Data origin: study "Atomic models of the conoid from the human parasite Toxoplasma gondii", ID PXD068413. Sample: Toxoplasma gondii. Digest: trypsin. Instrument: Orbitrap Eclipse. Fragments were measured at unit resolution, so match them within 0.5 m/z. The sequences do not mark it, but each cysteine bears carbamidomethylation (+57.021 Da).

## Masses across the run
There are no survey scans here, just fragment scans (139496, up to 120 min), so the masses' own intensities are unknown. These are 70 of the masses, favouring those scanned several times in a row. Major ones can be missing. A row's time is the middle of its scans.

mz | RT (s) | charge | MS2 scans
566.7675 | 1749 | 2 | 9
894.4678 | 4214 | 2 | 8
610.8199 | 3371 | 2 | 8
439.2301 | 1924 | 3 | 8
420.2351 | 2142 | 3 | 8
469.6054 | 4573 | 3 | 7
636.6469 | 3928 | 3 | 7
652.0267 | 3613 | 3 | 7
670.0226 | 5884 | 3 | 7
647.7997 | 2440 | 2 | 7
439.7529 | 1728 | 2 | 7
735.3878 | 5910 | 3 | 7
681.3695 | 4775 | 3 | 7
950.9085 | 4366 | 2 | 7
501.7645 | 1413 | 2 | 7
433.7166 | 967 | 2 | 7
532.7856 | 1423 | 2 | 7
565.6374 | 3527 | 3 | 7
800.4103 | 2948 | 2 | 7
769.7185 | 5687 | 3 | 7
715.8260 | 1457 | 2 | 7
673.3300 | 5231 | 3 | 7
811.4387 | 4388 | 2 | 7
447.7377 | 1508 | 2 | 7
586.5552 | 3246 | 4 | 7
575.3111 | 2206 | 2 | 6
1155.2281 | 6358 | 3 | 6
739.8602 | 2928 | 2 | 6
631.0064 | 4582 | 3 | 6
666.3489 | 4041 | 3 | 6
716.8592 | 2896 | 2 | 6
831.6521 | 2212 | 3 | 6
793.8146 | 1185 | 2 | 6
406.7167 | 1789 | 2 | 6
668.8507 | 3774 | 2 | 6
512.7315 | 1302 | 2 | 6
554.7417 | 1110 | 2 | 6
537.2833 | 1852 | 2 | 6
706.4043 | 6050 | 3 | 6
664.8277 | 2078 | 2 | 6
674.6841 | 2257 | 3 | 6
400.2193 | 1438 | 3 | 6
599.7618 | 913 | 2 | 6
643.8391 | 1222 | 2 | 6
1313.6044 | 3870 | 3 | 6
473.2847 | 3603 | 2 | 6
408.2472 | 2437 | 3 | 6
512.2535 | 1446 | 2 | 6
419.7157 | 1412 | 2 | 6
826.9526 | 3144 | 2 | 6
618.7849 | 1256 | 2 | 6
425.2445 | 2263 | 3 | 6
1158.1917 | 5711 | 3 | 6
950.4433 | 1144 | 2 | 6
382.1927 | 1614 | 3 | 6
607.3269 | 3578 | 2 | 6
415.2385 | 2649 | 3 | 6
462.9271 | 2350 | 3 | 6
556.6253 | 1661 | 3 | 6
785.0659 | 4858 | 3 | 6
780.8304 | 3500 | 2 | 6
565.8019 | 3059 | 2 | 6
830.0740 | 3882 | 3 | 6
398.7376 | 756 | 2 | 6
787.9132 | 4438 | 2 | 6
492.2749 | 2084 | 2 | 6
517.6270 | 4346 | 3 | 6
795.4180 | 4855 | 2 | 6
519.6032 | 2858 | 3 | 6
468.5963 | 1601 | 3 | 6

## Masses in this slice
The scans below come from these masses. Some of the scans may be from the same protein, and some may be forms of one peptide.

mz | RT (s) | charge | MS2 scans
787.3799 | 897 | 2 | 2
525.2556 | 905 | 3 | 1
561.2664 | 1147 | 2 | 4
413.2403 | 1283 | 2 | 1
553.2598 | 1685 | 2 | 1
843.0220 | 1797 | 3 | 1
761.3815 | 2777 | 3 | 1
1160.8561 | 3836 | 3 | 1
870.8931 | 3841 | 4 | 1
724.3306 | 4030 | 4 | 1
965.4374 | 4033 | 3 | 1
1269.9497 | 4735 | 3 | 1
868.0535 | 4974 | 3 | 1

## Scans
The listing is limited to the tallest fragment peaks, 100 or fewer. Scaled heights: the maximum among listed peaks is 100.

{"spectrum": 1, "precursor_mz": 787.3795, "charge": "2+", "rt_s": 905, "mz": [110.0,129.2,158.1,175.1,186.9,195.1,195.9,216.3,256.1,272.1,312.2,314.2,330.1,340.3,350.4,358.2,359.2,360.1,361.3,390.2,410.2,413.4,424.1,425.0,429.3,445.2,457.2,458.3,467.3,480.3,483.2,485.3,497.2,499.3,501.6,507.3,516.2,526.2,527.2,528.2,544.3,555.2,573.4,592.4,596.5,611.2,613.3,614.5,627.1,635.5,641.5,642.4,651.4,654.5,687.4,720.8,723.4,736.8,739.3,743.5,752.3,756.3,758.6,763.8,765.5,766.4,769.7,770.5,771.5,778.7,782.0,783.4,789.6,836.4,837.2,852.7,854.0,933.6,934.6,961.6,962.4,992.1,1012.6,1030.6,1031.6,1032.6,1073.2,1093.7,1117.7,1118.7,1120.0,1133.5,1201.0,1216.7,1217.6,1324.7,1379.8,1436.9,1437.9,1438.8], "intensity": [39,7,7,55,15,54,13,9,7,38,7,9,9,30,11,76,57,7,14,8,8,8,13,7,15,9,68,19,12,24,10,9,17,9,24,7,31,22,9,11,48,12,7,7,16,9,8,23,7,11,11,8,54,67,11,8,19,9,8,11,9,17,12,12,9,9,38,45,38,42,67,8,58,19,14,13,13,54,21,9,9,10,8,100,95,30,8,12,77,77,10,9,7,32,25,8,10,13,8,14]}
Call: HGYVSPPPGSPHGER
Confidence in the match: 0.99
Assignments:
* 158.1 = y1-NH3
* 175.1 = y1
* 195.1 = b2
* 330.1 = a3
* 358.2 = b3
* 361.3 = y3 or y7-H2O++
* 429.3 = a4
* 457.2 = b4
* 458.3 = b4 iso1
* 467.3 = y9++
* 526.2 = b5-H2O
* 527.2 = b5-H2O iso1
* 544.3 = b5
* 613.3 = a6
* 641.5 = b6
* 739.3 = y7
* 778.7 = precursor-H2O++
* 836.4 = y8
* 933.6 = y9
* 934.6 = y9 iso1
* 1030.6 = y10
* 1117.7 = y11
* 1216.7 = y12
* 1217.6 = y12 iso1
* 1379.8 = y13

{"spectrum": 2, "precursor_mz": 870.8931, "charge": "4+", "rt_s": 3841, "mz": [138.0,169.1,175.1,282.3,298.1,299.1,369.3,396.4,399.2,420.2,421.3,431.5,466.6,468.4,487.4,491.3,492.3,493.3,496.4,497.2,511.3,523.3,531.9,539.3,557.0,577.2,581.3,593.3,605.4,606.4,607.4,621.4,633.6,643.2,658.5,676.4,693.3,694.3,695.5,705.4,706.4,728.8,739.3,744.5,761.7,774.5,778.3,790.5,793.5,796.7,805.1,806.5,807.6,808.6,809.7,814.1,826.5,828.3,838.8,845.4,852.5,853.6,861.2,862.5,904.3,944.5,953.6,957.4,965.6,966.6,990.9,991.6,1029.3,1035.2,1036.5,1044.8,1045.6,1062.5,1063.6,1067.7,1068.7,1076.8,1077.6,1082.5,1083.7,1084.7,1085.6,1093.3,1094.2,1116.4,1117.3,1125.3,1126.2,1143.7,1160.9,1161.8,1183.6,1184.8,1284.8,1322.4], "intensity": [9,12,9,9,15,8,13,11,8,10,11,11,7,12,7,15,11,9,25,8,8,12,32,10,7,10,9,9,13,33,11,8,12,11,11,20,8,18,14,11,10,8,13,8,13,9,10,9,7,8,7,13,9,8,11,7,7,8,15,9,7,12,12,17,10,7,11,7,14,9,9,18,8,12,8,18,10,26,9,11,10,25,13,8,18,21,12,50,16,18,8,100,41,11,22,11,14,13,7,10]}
Call: AM[Oxidation]ESSATPAEAVAPPPEALSSGETDDM[Oxidation]TVDATTAK
Confidence in the match: 0.99
Assignments:
* 420.2 = y4
* 491.3 = y5
* 531.9 = b11++
* 593.3 = b6
* 606.4 = y6
* 607.4 = y6 iso1
* 694.3 = b7
* 705.4 = y7
* 806.5 = y8
* 853.6 = b18-H2O++
* 862.5 = b9 or b18++
* 953.6 = y9
* 991.6 = b10
* 1062.5 = b11
* 1063.6 = b11 iso1
* 1076.8 = y21++
* 1125.3 = y22++
* 1160.9 = y23++
* 1183.6 = y11
* 1184.8 = y11 iso1
* 1284.8 = y12

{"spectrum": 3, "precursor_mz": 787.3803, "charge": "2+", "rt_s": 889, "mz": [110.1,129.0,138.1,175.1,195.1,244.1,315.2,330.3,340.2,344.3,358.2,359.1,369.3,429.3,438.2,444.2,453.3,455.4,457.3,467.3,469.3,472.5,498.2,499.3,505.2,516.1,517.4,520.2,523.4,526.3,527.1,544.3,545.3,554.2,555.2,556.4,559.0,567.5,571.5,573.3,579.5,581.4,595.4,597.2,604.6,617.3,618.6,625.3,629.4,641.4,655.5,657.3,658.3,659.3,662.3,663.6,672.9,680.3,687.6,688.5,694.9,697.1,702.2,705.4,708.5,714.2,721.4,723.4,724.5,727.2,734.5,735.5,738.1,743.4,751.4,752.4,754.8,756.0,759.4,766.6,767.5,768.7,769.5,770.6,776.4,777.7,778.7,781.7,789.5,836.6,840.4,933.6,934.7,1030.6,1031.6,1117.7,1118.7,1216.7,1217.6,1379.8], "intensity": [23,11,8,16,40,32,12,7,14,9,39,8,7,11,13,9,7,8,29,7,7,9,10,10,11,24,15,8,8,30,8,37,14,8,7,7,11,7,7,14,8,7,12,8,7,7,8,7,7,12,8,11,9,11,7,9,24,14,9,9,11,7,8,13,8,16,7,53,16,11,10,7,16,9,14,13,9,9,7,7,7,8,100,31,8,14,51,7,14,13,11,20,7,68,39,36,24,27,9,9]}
Same precursor as scan 1 and at about the same time. The peaks in common include that scan's y1, y8, y9, y9++, y10, y11, y12 and y13.
Call: HGYVSPPPGSPHGER
Confidence in the match: 0.99
Assignments:
* 175.1 = y1
* 195.1 = b2
* 330.3 = a3
* 340.2 = b3-H2O
* 358.2 = b3
* 359.1 = b3 iso1
* 429.3 = a4
* 457.3 = b4
* 467.3 = y9++
* 498.2 = y4
* 526.3 = b5-H2O
* 527.1 = b5-H2O iso1
* 544.3 = b5
* 545.3 = b5 iso1
* 595.4 = y5
* 641.4 = b6
* 721.4 = y7-H2O
* 778.7 = precursor-H2O++
* 836.6 = y8
* 933.6 = y9
* 934.7 = y9 iso1
* 1030.6 = y10
* 1031.6 = y10 iso1
* 1117.7 = y11
* 1118.7 = y11 iso1
* 1216.7 = y12
* 1217.6 = y12 iso1
* 1379.8 = y13

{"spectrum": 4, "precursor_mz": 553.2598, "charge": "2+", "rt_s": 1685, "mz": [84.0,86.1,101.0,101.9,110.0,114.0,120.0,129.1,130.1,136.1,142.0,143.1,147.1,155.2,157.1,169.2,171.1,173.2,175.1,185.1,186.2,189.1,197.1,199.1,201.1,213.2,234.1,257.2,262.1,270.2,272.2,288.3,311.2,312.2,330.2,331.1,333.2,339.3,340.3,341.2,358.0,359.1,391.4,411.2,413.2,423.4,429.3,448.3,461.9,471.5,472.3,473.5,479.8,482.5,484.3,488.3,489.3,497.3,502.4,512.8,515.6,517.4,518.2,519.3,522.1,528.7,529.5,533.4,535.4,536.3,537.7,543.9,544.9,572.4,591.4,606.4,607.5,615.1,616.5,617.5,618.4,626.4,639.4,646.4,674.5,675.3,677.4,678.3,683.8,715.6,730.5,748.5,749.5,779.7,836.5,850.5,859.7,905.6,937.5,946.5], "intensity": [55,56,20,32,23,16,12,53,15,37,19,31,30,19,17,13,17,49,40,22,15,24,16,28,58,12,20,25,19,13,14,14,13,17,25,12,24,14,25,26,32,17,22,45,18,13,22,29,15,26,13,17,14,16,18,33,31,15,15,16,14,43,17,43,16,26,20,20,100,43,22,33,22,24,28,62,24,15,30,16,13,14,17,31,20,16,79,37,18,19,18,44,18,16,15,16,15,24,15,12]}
Call: [Acetyl]-VDTAASADSAR
Confidence in the match: 0.99
Assignments:
* 114.0 = a1
* 142.0 = b1
* 157.1 = y1-H2O
* 175.1 = y1
* 257.2 = b2
* 330.2 = a3
* 333.2 = y3
* 340.3 = b3-H2O
* 358.0 = b3
* 411.2 = b4-H2O
* 429.3 = b4
* 448.3 = y4
* 519.3 = y5
* 606.4 = y6
* 607.5 = y6 iso1
* 677.4 = y7
* 678.3 = y7 iso1
* 748.5 = y8
* 749.5 = y8 iso1

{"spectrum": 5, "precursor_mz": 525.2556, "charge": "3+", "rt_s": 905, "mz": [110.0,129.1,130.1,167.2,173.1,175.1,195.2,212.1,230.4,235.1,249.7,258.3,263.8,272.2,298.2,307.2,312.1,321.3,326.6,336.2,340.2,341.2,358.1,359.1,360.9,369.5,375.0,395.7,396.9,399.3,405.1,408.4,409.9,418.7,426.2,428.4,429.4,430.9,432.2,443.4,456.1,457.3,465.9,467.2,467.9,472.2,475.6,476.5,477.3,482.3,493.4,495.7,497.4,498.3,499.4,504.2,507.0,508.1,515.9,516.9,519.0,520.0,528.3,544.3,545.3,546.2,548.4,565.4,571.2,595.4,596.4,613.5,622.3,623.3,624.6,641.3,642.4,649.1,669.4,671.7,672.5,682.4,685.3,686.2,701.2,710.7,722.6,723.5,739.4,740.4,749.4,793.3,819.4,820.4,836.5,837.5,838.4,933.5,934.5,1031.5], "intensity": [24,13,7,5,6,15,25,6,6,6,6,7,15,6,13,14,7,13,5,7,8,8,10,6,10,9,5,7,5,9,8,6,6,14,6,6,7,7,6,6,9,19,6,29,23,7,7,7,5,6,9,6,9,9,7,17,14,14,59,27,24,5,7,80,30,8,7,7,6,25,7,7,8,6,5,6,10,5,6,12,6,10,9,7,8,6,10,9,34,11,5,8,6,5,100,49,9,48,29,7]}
The same neutral mass as scan 1, at another charge and at about the same time. The peaks in common include that scan's b4, b5, b6, y1, y7, y8, y9 and y9++.
Call: HGYVSPPPGSPHGER
Confidence in the match: 0.99
Assignments:
* 110.0 = Imm-H
* 167.2 = a2
* 175.1 = y1
* 195.2 = b2
* 298.2 = y5++
* 321.3 = b6++
* 340.2 = b3-H2O
* 358.1 = b3
* 457.3 = b4
* 467.2 = y9++
* 498.3 = y4
* 515.9 = y10++
* 544.3 = b5
* 545.3 = b5 iso1
* 595.4 = y5
* 596.4 = y5 iso1
* 641.3 = b6
* 682.4 = y6
* 739.4 = y7
* 740.4 = y7 iso1
* 819.4 = y8-NH3
* 836.5 = y8
* 837.5 = y8 iso1
* 933.5 = y9
* 934.5 = y9 iso1

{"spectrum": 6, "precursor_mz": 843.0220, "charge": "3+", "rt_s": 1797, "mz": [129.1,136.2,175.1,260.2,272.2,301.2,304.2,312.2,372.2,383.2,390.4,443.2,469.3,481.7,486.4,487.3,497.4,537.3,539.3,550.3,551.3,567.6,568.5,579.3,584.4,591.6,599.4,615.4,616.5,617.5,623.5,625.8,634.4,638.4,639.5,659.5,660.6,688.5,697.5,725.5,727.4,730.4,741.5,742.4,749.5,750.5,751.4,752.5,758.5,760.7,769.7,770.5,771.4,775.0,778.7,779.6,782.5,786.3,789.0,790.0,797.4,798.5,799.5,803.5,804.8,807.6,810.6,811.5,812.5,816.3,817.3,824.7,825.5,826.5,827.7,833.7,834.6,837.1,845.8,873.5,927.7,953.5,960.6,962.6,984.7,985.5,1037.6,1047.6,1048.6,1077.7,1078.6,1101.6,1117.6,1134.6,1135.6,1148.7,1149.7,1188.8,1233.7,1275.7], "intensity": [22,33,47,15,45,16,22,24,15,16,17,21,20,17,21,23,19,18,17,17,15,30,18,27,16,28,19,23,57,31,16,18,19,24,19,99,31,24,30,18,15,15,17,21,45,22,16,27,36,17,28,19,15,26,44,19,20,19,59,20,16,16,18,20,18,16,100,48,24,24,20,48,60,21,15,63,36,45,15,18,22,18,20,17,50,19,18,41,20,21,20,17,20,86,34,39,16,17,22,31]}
Call: GM[Oxidation]HGDLNETYCVGDNVDEDSKR
Confidence in the match: 0.99
Assignments:
* 136.2 = Imm-Y
* 175.1 = y1
* 390.4 = y3
* 486.4 = b9++ or a5
* 634.4 = y5
* 688.5 = b12-H2O++ or y12-H2O++
* 697.5 = y12++ or b12++
* 741.5 = b7
* 749.5 = y6
* 750.5 = y6 iso1
* 837.1 = precursor-H2O+++
* 953.5 = b9-H2O
* 962.6 = y8
* 1077.7 = y9
* 1117.6 = y10-NH3 or b10-NH3
* 1134.6 = y10
* 1135.6 = y10 iso1
* 1233.7 = y11

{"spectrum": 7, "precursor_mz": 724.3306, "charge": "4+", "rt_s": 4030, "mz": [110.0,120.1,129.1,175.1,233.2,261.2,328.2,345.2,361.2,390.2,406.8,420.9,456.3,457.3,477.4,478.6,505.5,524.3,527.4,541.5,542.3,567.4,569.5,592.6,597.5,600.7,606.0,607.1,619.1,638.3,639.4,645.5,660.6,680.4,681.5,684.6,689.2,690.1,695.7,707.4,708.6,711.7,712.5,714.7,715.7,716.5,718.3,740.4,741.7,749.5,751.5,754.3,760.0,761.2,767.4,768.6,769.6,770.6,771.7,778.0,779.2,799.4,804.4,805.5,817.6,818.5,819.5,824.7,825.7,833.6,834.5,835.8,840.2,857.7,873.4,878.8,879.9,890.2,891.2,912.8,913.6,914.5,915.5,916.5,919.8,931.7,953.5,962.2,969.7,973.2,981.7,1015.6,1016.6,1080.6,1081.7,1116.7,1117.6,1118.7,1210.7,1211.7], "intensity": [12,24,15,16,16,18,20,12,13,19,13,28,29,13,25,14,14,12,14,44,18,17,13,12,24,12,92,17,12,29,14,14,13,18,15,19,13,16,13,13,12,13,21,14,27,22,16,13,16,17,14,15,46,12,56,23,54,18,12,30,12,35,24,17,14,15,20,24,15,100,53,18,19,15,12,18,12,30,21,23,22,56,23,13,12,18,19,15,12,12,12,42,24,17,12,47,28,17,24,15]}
Call: HRDTGLCIQEPDDQITTFENYGER
Confidence in the match: 0.99
Assignments:
* 420.9 = b7++
* 477.4 = b8++
* 524.3 = y4
* 541.5 = b9++
* 567.4 = b5
* 606.0 = b10++
* 680.4 = b6
* 767.4 = y6
* 768.6 = y6 iso1
* 769.6 = b13++
* 833.6 = b14++
* 890.2 = b15++
* 914.5 = y7
* 915.5 = y7 iso1
* 953.5 = b8
* 1015.6 = y8
* 1016.6 = y8 iso1
* 1116.7 = y9
* 1117.6 = y9 iso1
* 1210.7 = b10

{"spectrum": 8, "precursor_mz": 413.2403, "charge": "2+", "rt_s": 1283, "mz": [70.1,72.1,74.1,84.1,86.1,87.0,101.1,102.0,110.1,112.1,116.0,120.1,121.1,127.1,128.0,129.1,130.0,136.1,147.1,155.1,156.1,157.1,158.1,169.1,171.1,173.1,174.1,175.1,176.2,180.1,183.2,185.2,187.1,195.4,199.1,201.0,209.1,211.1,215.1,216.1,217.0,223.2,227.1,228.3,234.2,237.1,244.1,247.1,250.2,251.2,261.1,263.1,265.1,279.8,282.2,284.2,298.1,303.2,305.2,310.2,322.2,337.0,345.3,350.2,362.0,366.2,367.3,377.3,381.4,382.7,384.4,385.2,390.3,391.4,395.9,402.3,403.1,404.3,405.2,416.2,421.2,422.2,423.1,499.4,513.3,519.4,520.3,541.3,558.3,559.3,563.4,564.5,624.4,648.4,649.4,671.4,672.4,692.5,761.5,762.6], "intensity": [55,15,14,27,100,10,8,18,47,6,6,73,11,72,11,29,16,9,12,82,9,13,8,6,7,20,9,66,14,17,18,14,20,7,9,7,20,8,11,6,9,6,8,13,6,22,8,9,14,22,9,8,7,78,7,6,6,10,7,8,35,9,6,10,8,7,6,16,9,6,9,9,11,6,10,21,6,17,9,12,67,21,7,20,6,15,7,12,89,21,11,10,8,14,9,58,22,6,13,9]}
Call: GPLHVFR
Confidence in the match: 0.99
Assignments:
* 70.1 = Imm-P
* 72.1 = Imm-V
* 86.1 = Imm-L/I
* 110.1 = Imm-H
* 120.1 = Imm-F
* 127.1 = a2
* 155.1 = b2
* 157.1 = y1-H2O
* 175.1 = y1
* 250.2 = b3-H2O
* 279.8 = y4++
* 305.2 = y2-NH3
* 322.2 = y2
* 421.2 = y3
* 422.2 = y3 iso1
* 541.3 = y4-NH3
* 558.3 = y4
* 559.3 = y4 iso1
* 671.4 = y5
* 672.4 = y5 iso1

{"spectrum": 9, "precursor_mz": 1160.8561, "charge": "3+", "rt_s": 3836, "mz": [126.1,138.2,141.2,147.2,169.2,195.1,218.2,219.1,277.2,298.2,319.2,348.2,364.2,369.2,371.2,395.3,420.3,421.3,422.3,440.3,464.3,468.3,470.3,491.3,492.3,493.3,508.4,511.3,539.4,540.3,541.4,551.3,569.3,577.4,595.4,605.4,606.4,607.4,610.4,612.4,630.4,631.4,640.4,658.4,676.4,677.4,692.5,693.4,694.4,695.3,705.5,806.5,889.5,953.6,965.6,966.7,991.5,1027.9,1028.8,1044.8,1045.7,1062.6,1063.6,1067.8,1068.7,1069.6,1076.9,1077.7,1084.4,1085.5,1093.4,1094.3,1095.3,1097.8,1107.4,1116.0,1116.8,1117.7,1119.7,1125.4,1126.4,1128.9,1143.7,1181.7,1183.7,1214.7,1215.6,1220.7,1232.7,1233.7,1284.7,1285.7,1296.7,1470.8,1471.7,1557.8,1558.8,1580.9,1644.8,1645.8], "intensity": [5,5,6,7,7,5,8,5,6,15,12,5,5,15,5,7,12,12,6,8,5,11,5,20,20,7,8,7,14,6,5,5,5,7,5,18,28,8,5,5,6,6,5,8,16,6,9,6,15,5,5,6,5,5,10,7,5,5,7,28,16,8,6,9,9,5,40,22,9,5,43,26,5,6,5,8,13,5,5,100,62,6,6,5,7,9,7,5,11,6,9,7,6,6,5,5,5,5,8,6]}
The same neutral mass as scan 2, in a different charge state and at about the same time. Recurring here: scan 2's y5, y6, y7, y8, y11, y12, y21++ and y22++.
Call: AM[Oxidation]ESSATPAEAVAPPPEALSSGETDDM[Oxidation]TVDATTAK
Confidence in the match: 0.99
Assignments:
* 147.2 = y1
* 218.2 = y2
* 319.2 = y3
* 348.2 = b3
* 420.3 = y4
* 491.3 = y5
* 606.4 = y6
* 607.4 = y6 iso1
* 676.4 = b7-H2O
* 677.4 = b7-H2O iso1
* 694.4 = b7
* 695.3 = b7 iso1
* 705.5 = y7
* 806.5 = y8
* 991.5 = b10
* 1062.6 = b11
* 1063.6 = b11 iso1
* 1067.8 = y21-H2O++
* 1068.7 = y10
* 1069.6 = y10 iso1
* 1076.9 = y21++
* 1125.4 = y22++
* 1183.7 = y11
* 1214.7 = b13-H2O
* 1215.6 = b13-H2O iso1
* 1232.7 = b13
* 1233.7 = b13 iso1
* 1284.7 = y12
* 1285.7 = y12 iso1
* 1470.8 = y14
* 1471.7 = y14 iso1
* 1557.8 = y15
* 1644.8 = y16
* 1645.8 = y16 iso1

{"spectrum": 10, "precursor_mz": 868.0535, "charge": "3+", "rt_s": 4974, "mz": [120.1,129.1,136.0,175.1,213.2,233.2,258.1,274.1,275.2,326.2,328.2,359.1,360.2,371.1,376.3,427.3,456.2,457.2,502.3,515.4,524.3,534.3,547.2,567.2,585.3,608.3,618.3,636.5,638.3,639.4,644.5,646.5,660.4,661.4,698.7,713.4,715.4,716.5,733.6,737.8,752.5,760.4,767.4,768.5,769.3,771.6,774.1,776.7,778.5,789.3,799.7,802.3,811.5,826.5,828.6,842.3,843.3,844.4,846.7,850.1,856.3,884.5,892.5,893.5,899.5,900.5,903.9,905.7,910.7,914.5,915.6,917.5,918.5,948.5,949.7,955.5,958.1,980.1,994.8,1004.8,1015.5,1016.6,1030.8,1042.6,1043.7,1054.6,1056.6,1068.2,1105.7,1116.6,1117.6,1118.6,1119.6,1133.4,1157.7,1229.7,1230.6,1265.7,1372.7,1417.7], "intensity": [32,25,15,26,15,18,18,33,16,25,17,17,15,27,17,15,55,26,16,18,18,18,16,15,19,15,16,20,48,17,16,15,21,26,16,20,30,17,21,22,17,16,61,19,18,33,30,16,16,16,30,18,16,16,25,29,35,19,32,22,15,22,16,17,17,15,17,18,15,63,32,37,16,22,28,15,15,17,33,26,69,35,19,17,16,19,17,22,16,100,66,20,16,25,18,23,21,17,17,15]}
Call: DTGLCIQEPDDQITTFENYGER isolated at M+1
Confidence in the match: 0.99
Assignments:
* 120.1 = Imm-F
* 136.0 = Imm-Y
* 175.1 = y1
* 274.1 = b3
* 524.3 = y4
* 547.2 = b5
* 638.3 = y5
* 639.4 = y5 iso1
* 660.4 = b6
* 760.4 = a7
* 767.4 = y6
* 768.5 = y6 iso1
* 843.3 = y14++
* 899.5 = b8-H2O
* 914.5 = y7
* 915.6 = y7 iso1
* 917.5 = b8
* 918.5 = b8 iso1
* 1015.5 = y8
* 1016.6 = y8 iso1
* 1116.6 = y9
* 1117.6 = y9 iso1
* 1229.7 = y10
* 1230.6 = y10 iso1
* 1372.7 = b12

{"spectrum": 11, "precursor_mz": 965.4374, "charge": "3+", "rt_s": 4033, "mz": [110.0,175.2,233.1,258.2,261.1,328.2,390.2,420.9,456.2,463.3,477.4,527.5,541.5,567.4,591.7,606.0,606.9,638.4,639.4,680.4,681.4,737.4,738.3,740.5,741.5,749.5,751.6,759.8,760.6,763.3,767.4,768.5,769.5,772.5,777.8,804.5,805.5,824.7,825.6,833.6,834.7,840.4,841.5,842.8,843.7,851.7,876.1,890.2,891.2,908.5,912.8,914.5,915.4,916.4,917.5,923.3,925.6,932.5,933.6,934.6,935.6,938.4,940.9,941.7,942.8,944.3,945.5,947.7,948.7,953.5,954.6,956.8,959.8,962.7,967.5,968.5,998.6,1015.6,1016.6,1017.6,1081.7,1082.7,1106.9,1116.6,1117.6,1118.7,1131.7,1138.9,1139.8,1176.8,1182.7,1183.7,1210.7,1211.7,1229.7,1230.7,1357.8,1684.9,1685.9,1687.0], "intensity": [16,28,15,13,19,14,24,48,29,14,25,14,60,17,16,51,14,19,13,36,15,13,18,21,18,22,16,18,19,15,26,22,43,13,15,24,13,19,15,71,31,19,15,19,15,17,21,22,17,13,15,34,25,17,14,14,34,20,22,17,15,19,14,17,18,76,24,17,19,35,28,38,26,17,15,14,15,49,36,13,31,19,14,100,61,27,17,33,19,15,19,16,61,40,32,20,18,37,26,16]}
The same neutral mass as scan 7, in a different charge state and at about the same time. The peaks in common include scan 7's b10++, b13++, b14++, b15++, y6, y7, y8 and y9.
Call: HRDTGLCIQEPDDQITTFENYGER
Confidence in the match: 0.99
Assignments:
* 175.2 = y1
* 420.9 = b7++
* 477.4 = b8++
* 541.5 = b9++
* 567.4 = b5
* 606.0 = b10++
* 638.4 = y5
* 680.4 = b6
* 681.4 = b6 iso1
* 760.6 = b13-H2O++
* 767.4 = y6
* 769.5 = b13++
* 833.6 = b14++
* 840.4 = b7
* 890.2 = b15++
* 914.5 = y7
* 915.4 = y7 iso1
* 925.6 = a8
* 953.5 = b8
* 959.8 = precursor-H2O+++
* 1015.6 = y8
* 1016.6 = y8 iso1
* 1081.7 = b9
* 1082.7 = b9 iso1
* 1116.6 = y9
* 1117.6 = y9 iso1
* 1182.7 = a10
* 1210.7 = b10
* 1211.7 = b10 iso1
* 1229.7 = y10
* 1230.7 = y10 iso1
* 1357.8 = y11
* 1684.9 = y14
* 1685.9 = y14 iso1

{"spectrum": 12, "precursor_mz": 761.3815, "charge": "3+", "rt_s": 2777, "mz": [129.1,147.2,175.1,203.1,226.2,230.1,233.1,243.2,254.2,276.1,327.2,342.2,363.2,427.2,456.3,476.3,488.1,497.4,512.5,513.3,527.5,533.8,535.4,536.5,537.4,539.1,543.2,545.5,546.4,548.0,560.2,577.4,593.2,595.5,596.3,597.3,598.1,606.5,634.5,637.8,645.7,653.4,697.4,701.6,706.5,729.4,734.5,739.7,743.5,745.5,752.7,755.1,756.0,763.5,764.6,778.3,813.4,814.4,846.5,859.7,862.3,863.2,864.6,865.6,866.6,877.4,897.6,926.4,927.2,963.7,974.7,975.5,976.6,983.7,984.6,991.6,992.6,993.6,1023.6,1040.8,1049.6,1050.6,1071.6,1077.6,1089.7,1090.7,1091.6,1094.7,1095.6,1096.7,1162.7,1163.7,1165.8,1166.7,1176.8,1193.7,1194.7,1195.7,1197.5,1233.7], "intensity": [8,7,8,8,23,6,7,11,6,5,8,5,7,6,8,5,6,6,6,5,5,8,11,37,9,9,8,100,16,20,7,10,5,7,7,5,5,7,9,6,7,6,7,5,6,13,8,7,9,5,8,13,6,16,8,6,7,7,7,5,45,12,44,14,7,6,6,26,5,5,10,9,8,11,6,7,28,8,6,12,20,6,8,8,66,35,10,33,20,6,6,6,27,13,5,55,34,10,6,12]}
Call: SDNDGAPRPIAVPQTGETISEK
Confidence in the match: 0.99
Assignments:
* 147.2 = y1
* 175.1 = a2
* 203.1 = b2
* 363.2 = y3
* 476.3 = y4
* 539.1 = b11-H2O++
* 545.5 = y10++
* 548.0 = b11++
* 577.4 = y5
* 706.5 = y6
* 745.5 = y7-H2O
* 763.5 = y7
* 764.6 = y7 iso1
* 813.4 = b8
* 846.5 = y8-H2O
* 862.3 = y16++
* 864.6 = y8
* 865.6 = y8 iso1
* 897.6 = y17++
* 926.4 = y18++
* 974.7 = y19-H2O++ or y9-H2O
* 983.7 = y19++
* 992.6 = y9
* 993.6 = y9 iso1
* 1023.6 = b10
* 1040.8 = y20++
* 1071.6 = y10-H2O
* 1077.6 = b11-NH3
* 1089.7 = y10
* 1090.7 = y10 iso1
* 1094.7 = b11
* 1095.6 = b11 iso1
* 1193.7 = b12
* 1194.7 = b12 iso1

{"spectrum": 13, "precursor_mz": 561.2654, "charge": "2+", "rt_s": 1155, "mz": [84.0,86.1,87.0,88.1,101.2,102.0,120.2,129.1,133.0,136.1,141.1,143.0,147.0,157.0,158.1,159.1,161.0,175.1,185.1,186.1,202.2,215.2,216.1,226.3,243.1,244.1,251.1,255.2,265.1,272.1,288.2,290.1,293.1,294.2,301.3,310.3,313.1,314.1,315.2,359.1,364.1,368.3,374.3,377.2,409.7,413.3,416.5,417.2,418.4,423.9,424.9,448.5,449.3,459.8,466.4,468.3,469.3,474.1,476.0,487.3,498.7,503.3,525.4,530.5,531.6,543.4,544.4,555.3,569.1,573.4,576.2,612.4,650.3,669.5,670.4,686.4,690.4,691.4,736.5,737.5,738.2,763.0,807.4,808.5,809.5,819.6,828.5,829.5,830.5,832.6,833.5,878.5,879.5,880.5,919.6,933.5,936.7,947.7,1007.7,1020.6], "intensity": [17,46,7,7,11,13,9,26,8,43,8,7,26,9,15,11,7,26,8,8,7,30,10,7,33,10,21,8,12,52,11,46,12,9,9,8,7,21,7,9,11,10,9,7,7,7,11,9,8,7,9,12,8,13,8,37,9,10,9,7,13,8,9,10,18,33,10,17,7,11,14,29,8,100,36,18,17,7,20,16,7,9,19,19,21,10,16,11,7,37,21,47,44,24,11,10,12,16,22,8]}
Call: SSDYGGSPVPR
Confidence in the match: 0.99
Assignments:
* 136.1 = Imm-Y
* 147.0 = a2
* 157.0 = b2-H2O or y1-H2O
* 175.1 = b2 or y1
* 255.2 = y2-NH3
* 272.1 = y2
* 290.1 = b3
* 468.3 = y4
* 469.3 = y4 iso1
* 555.3 = y5
* 612.4 = y6
* 669.5 = y7
* 670.4 = y7 iso1
* 832.6 = y8
* 833.5 = y8 iso1
* 947.7 = y9 or b10

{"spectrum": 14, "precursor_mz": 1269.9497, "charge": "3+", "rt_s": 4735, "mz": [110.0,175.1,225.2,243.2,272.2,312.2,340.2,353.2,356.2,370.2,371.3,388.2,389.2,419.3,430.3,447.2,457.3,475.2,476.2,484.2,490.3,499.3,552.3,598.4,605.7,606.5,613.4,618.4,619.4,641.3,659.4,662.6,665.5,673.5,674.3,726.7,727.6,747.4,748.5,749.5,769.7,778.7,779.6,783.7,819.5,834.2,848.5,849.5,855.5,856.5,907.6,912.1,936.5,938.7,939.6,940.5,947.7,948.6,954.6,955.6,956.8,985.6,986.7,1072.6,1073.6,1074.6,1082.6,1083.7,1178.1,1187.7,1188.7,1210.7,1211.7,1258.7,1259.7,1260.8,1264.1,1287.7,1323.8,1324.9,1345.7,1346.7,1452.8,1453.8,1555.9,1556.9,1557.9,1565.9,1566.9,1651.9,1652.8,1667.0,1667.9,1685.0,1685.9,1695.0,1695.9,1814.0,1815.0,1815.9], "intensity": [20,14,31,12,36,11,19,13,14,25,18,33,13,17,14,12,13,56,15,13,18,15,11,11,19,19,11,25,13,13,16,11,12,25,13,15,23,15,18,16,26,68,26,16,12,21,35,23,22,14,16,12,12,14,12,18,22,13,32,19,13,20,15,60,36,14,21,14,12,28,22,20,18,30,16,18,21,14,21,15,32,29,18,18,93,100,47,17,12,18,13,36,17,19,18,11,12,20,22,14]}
Call: YSHSPSPVVQQIEIEQAVEEPLSADSHTEQAFPR isolated at M+2
Confidence in the match: 0.95
Assignments:
* 110.0 = Imm-H
* 175.1 = y1
* 272.2 = y2
* 370.2 = b3-H2O
* 388.2 = b3
* 419.3 = y3
* 457.3 = b4-H2O
* 475.2 = b4
* 476.2 = b4 iso1
* 490.3 = y4
* 618.4 = y5
* 619.4 = y5 iso1
* 659.4 = b6
* 662.6 = b12++
* 673.5 = y12++
* 747.4 = y6
* 778.7 = y14++
* 783.7 = b14++
* 848.5 = y7
* 849.5 = y7 iso1
* 855.5 = b8
* 856.5 = b8 iso1
* 907.6 = y16++
* 912.1 = b16++
* 936.5 = b9-H2O
* 938.7 = b17-H2O++
* 947.7 = b17++
* 954.6 = b9
* 955.6 = b9 iso1
* 985.6 = y8
* 986.7 = y8 iso1
* 1072.6 = y9
* 1073.6 = y9 iso1
* 1082.6 = b10
* 1083.7 = b10 iso1
* 1187.7 = y10
* 1188.7 = y10 iso1
* 1210.7 = b11
* 1211.7 = b11 iso1
* 1258.7 = y11
* 1259.7 = y11 iso1
* 1323.8 = b12
* 1324.9 = b12 iso1
* 1345.7 = y12
* 1346.7 = y12 iso1
* 1452.8 = b13
* 1453.8 = b13 iso1
* 1555.9 = y14
* 1556.9 = y14 iso1
* 1565.9 = b14
* 1566.9 = b14 iso1
* 1685.0 = y15
* 1685.9 = y15 iso1
* 1814.0 = y16
* 1815.0 = y16 iso1

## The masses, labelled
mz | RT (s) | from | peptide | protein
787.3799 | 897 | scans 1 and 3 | HGYVSPPPGSPHGER | Uncharacterized protein (A0A7J6K067)
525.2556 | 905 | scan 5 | HGYVSPPPGSPHGER | Uncharacterized protein (A0A7J6K067)
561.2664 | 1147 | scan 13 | SSDYGGSPVPR | Uncharacterized protein (A0A7J6K067)
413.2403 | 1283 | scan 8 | GPLHVFR | Uncharacterized protein (A0A7J6K067)
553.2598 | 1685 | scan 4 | [Acetyl]-VDTAASADSAR | Methionine aminopeptidase (A0A125YXK8)
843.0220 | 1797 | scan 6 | GM[Oxidation]HGDLNETYCVGDNVDEDSKR | Methionine aminopeptidase (A0A125YXK8)
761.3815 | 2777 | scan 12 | SDNDGAPRPIAVPQTGETISEK | Uncharacterized protein (A0A7J6K067)
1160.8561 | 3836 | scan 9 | AM[Oxidation]ESSATPAEAVAPPPEALSSGETDDM[Oxidation]TVDATTAK | Uncharacterized protein (A0A7J6K067)
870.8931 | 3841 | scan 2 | AM[Oxidation]ESSATPAEAVAPPPEALSSGETDDM[Oxidation]TVDATTAK | Uncharacterized protein (A0A7J6K067)
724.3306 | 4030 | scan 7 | HRDTGLCIQEPDDQITTFENYGER | Uncharacterized protein (A0A7J6K067)
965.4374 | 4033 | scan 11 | HRDTGLCIQEPDDQITTFENYGER | Uncharacterized protein (A0A7J6K067)
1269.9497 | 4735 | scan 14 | YSHSPSPVVQQIEIEQAVEEPLSADSHTEQAFPR isolated at M+2 | Uncharacterized protein (A0A7J6K067)
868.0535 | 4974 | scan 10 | DTGLCIQEPDDQITTFENYGER isolated at M+1 | Uncharacterized protein (A0A7J6K067)

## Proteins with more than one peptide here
- Scans 1, 2, 3, 5, 7, 8, 9, 10, 11, 12, 13 and 14: 8 peptides of Uncharacterized protein (TGRH88_044230, A0A7J6K067). These scans cover residues 6476-6510, 6549-6582, 6750-6764, 6776-6786, 6868-6896 and 6935-6958 of its 7031 residues.
- Scans 4 and 6: 2 peptides of Methionine aminopeptidase (TGME49_248850, A0A125YXK8). These scans cover residues 2-12 and 251-272 of its 416 residues.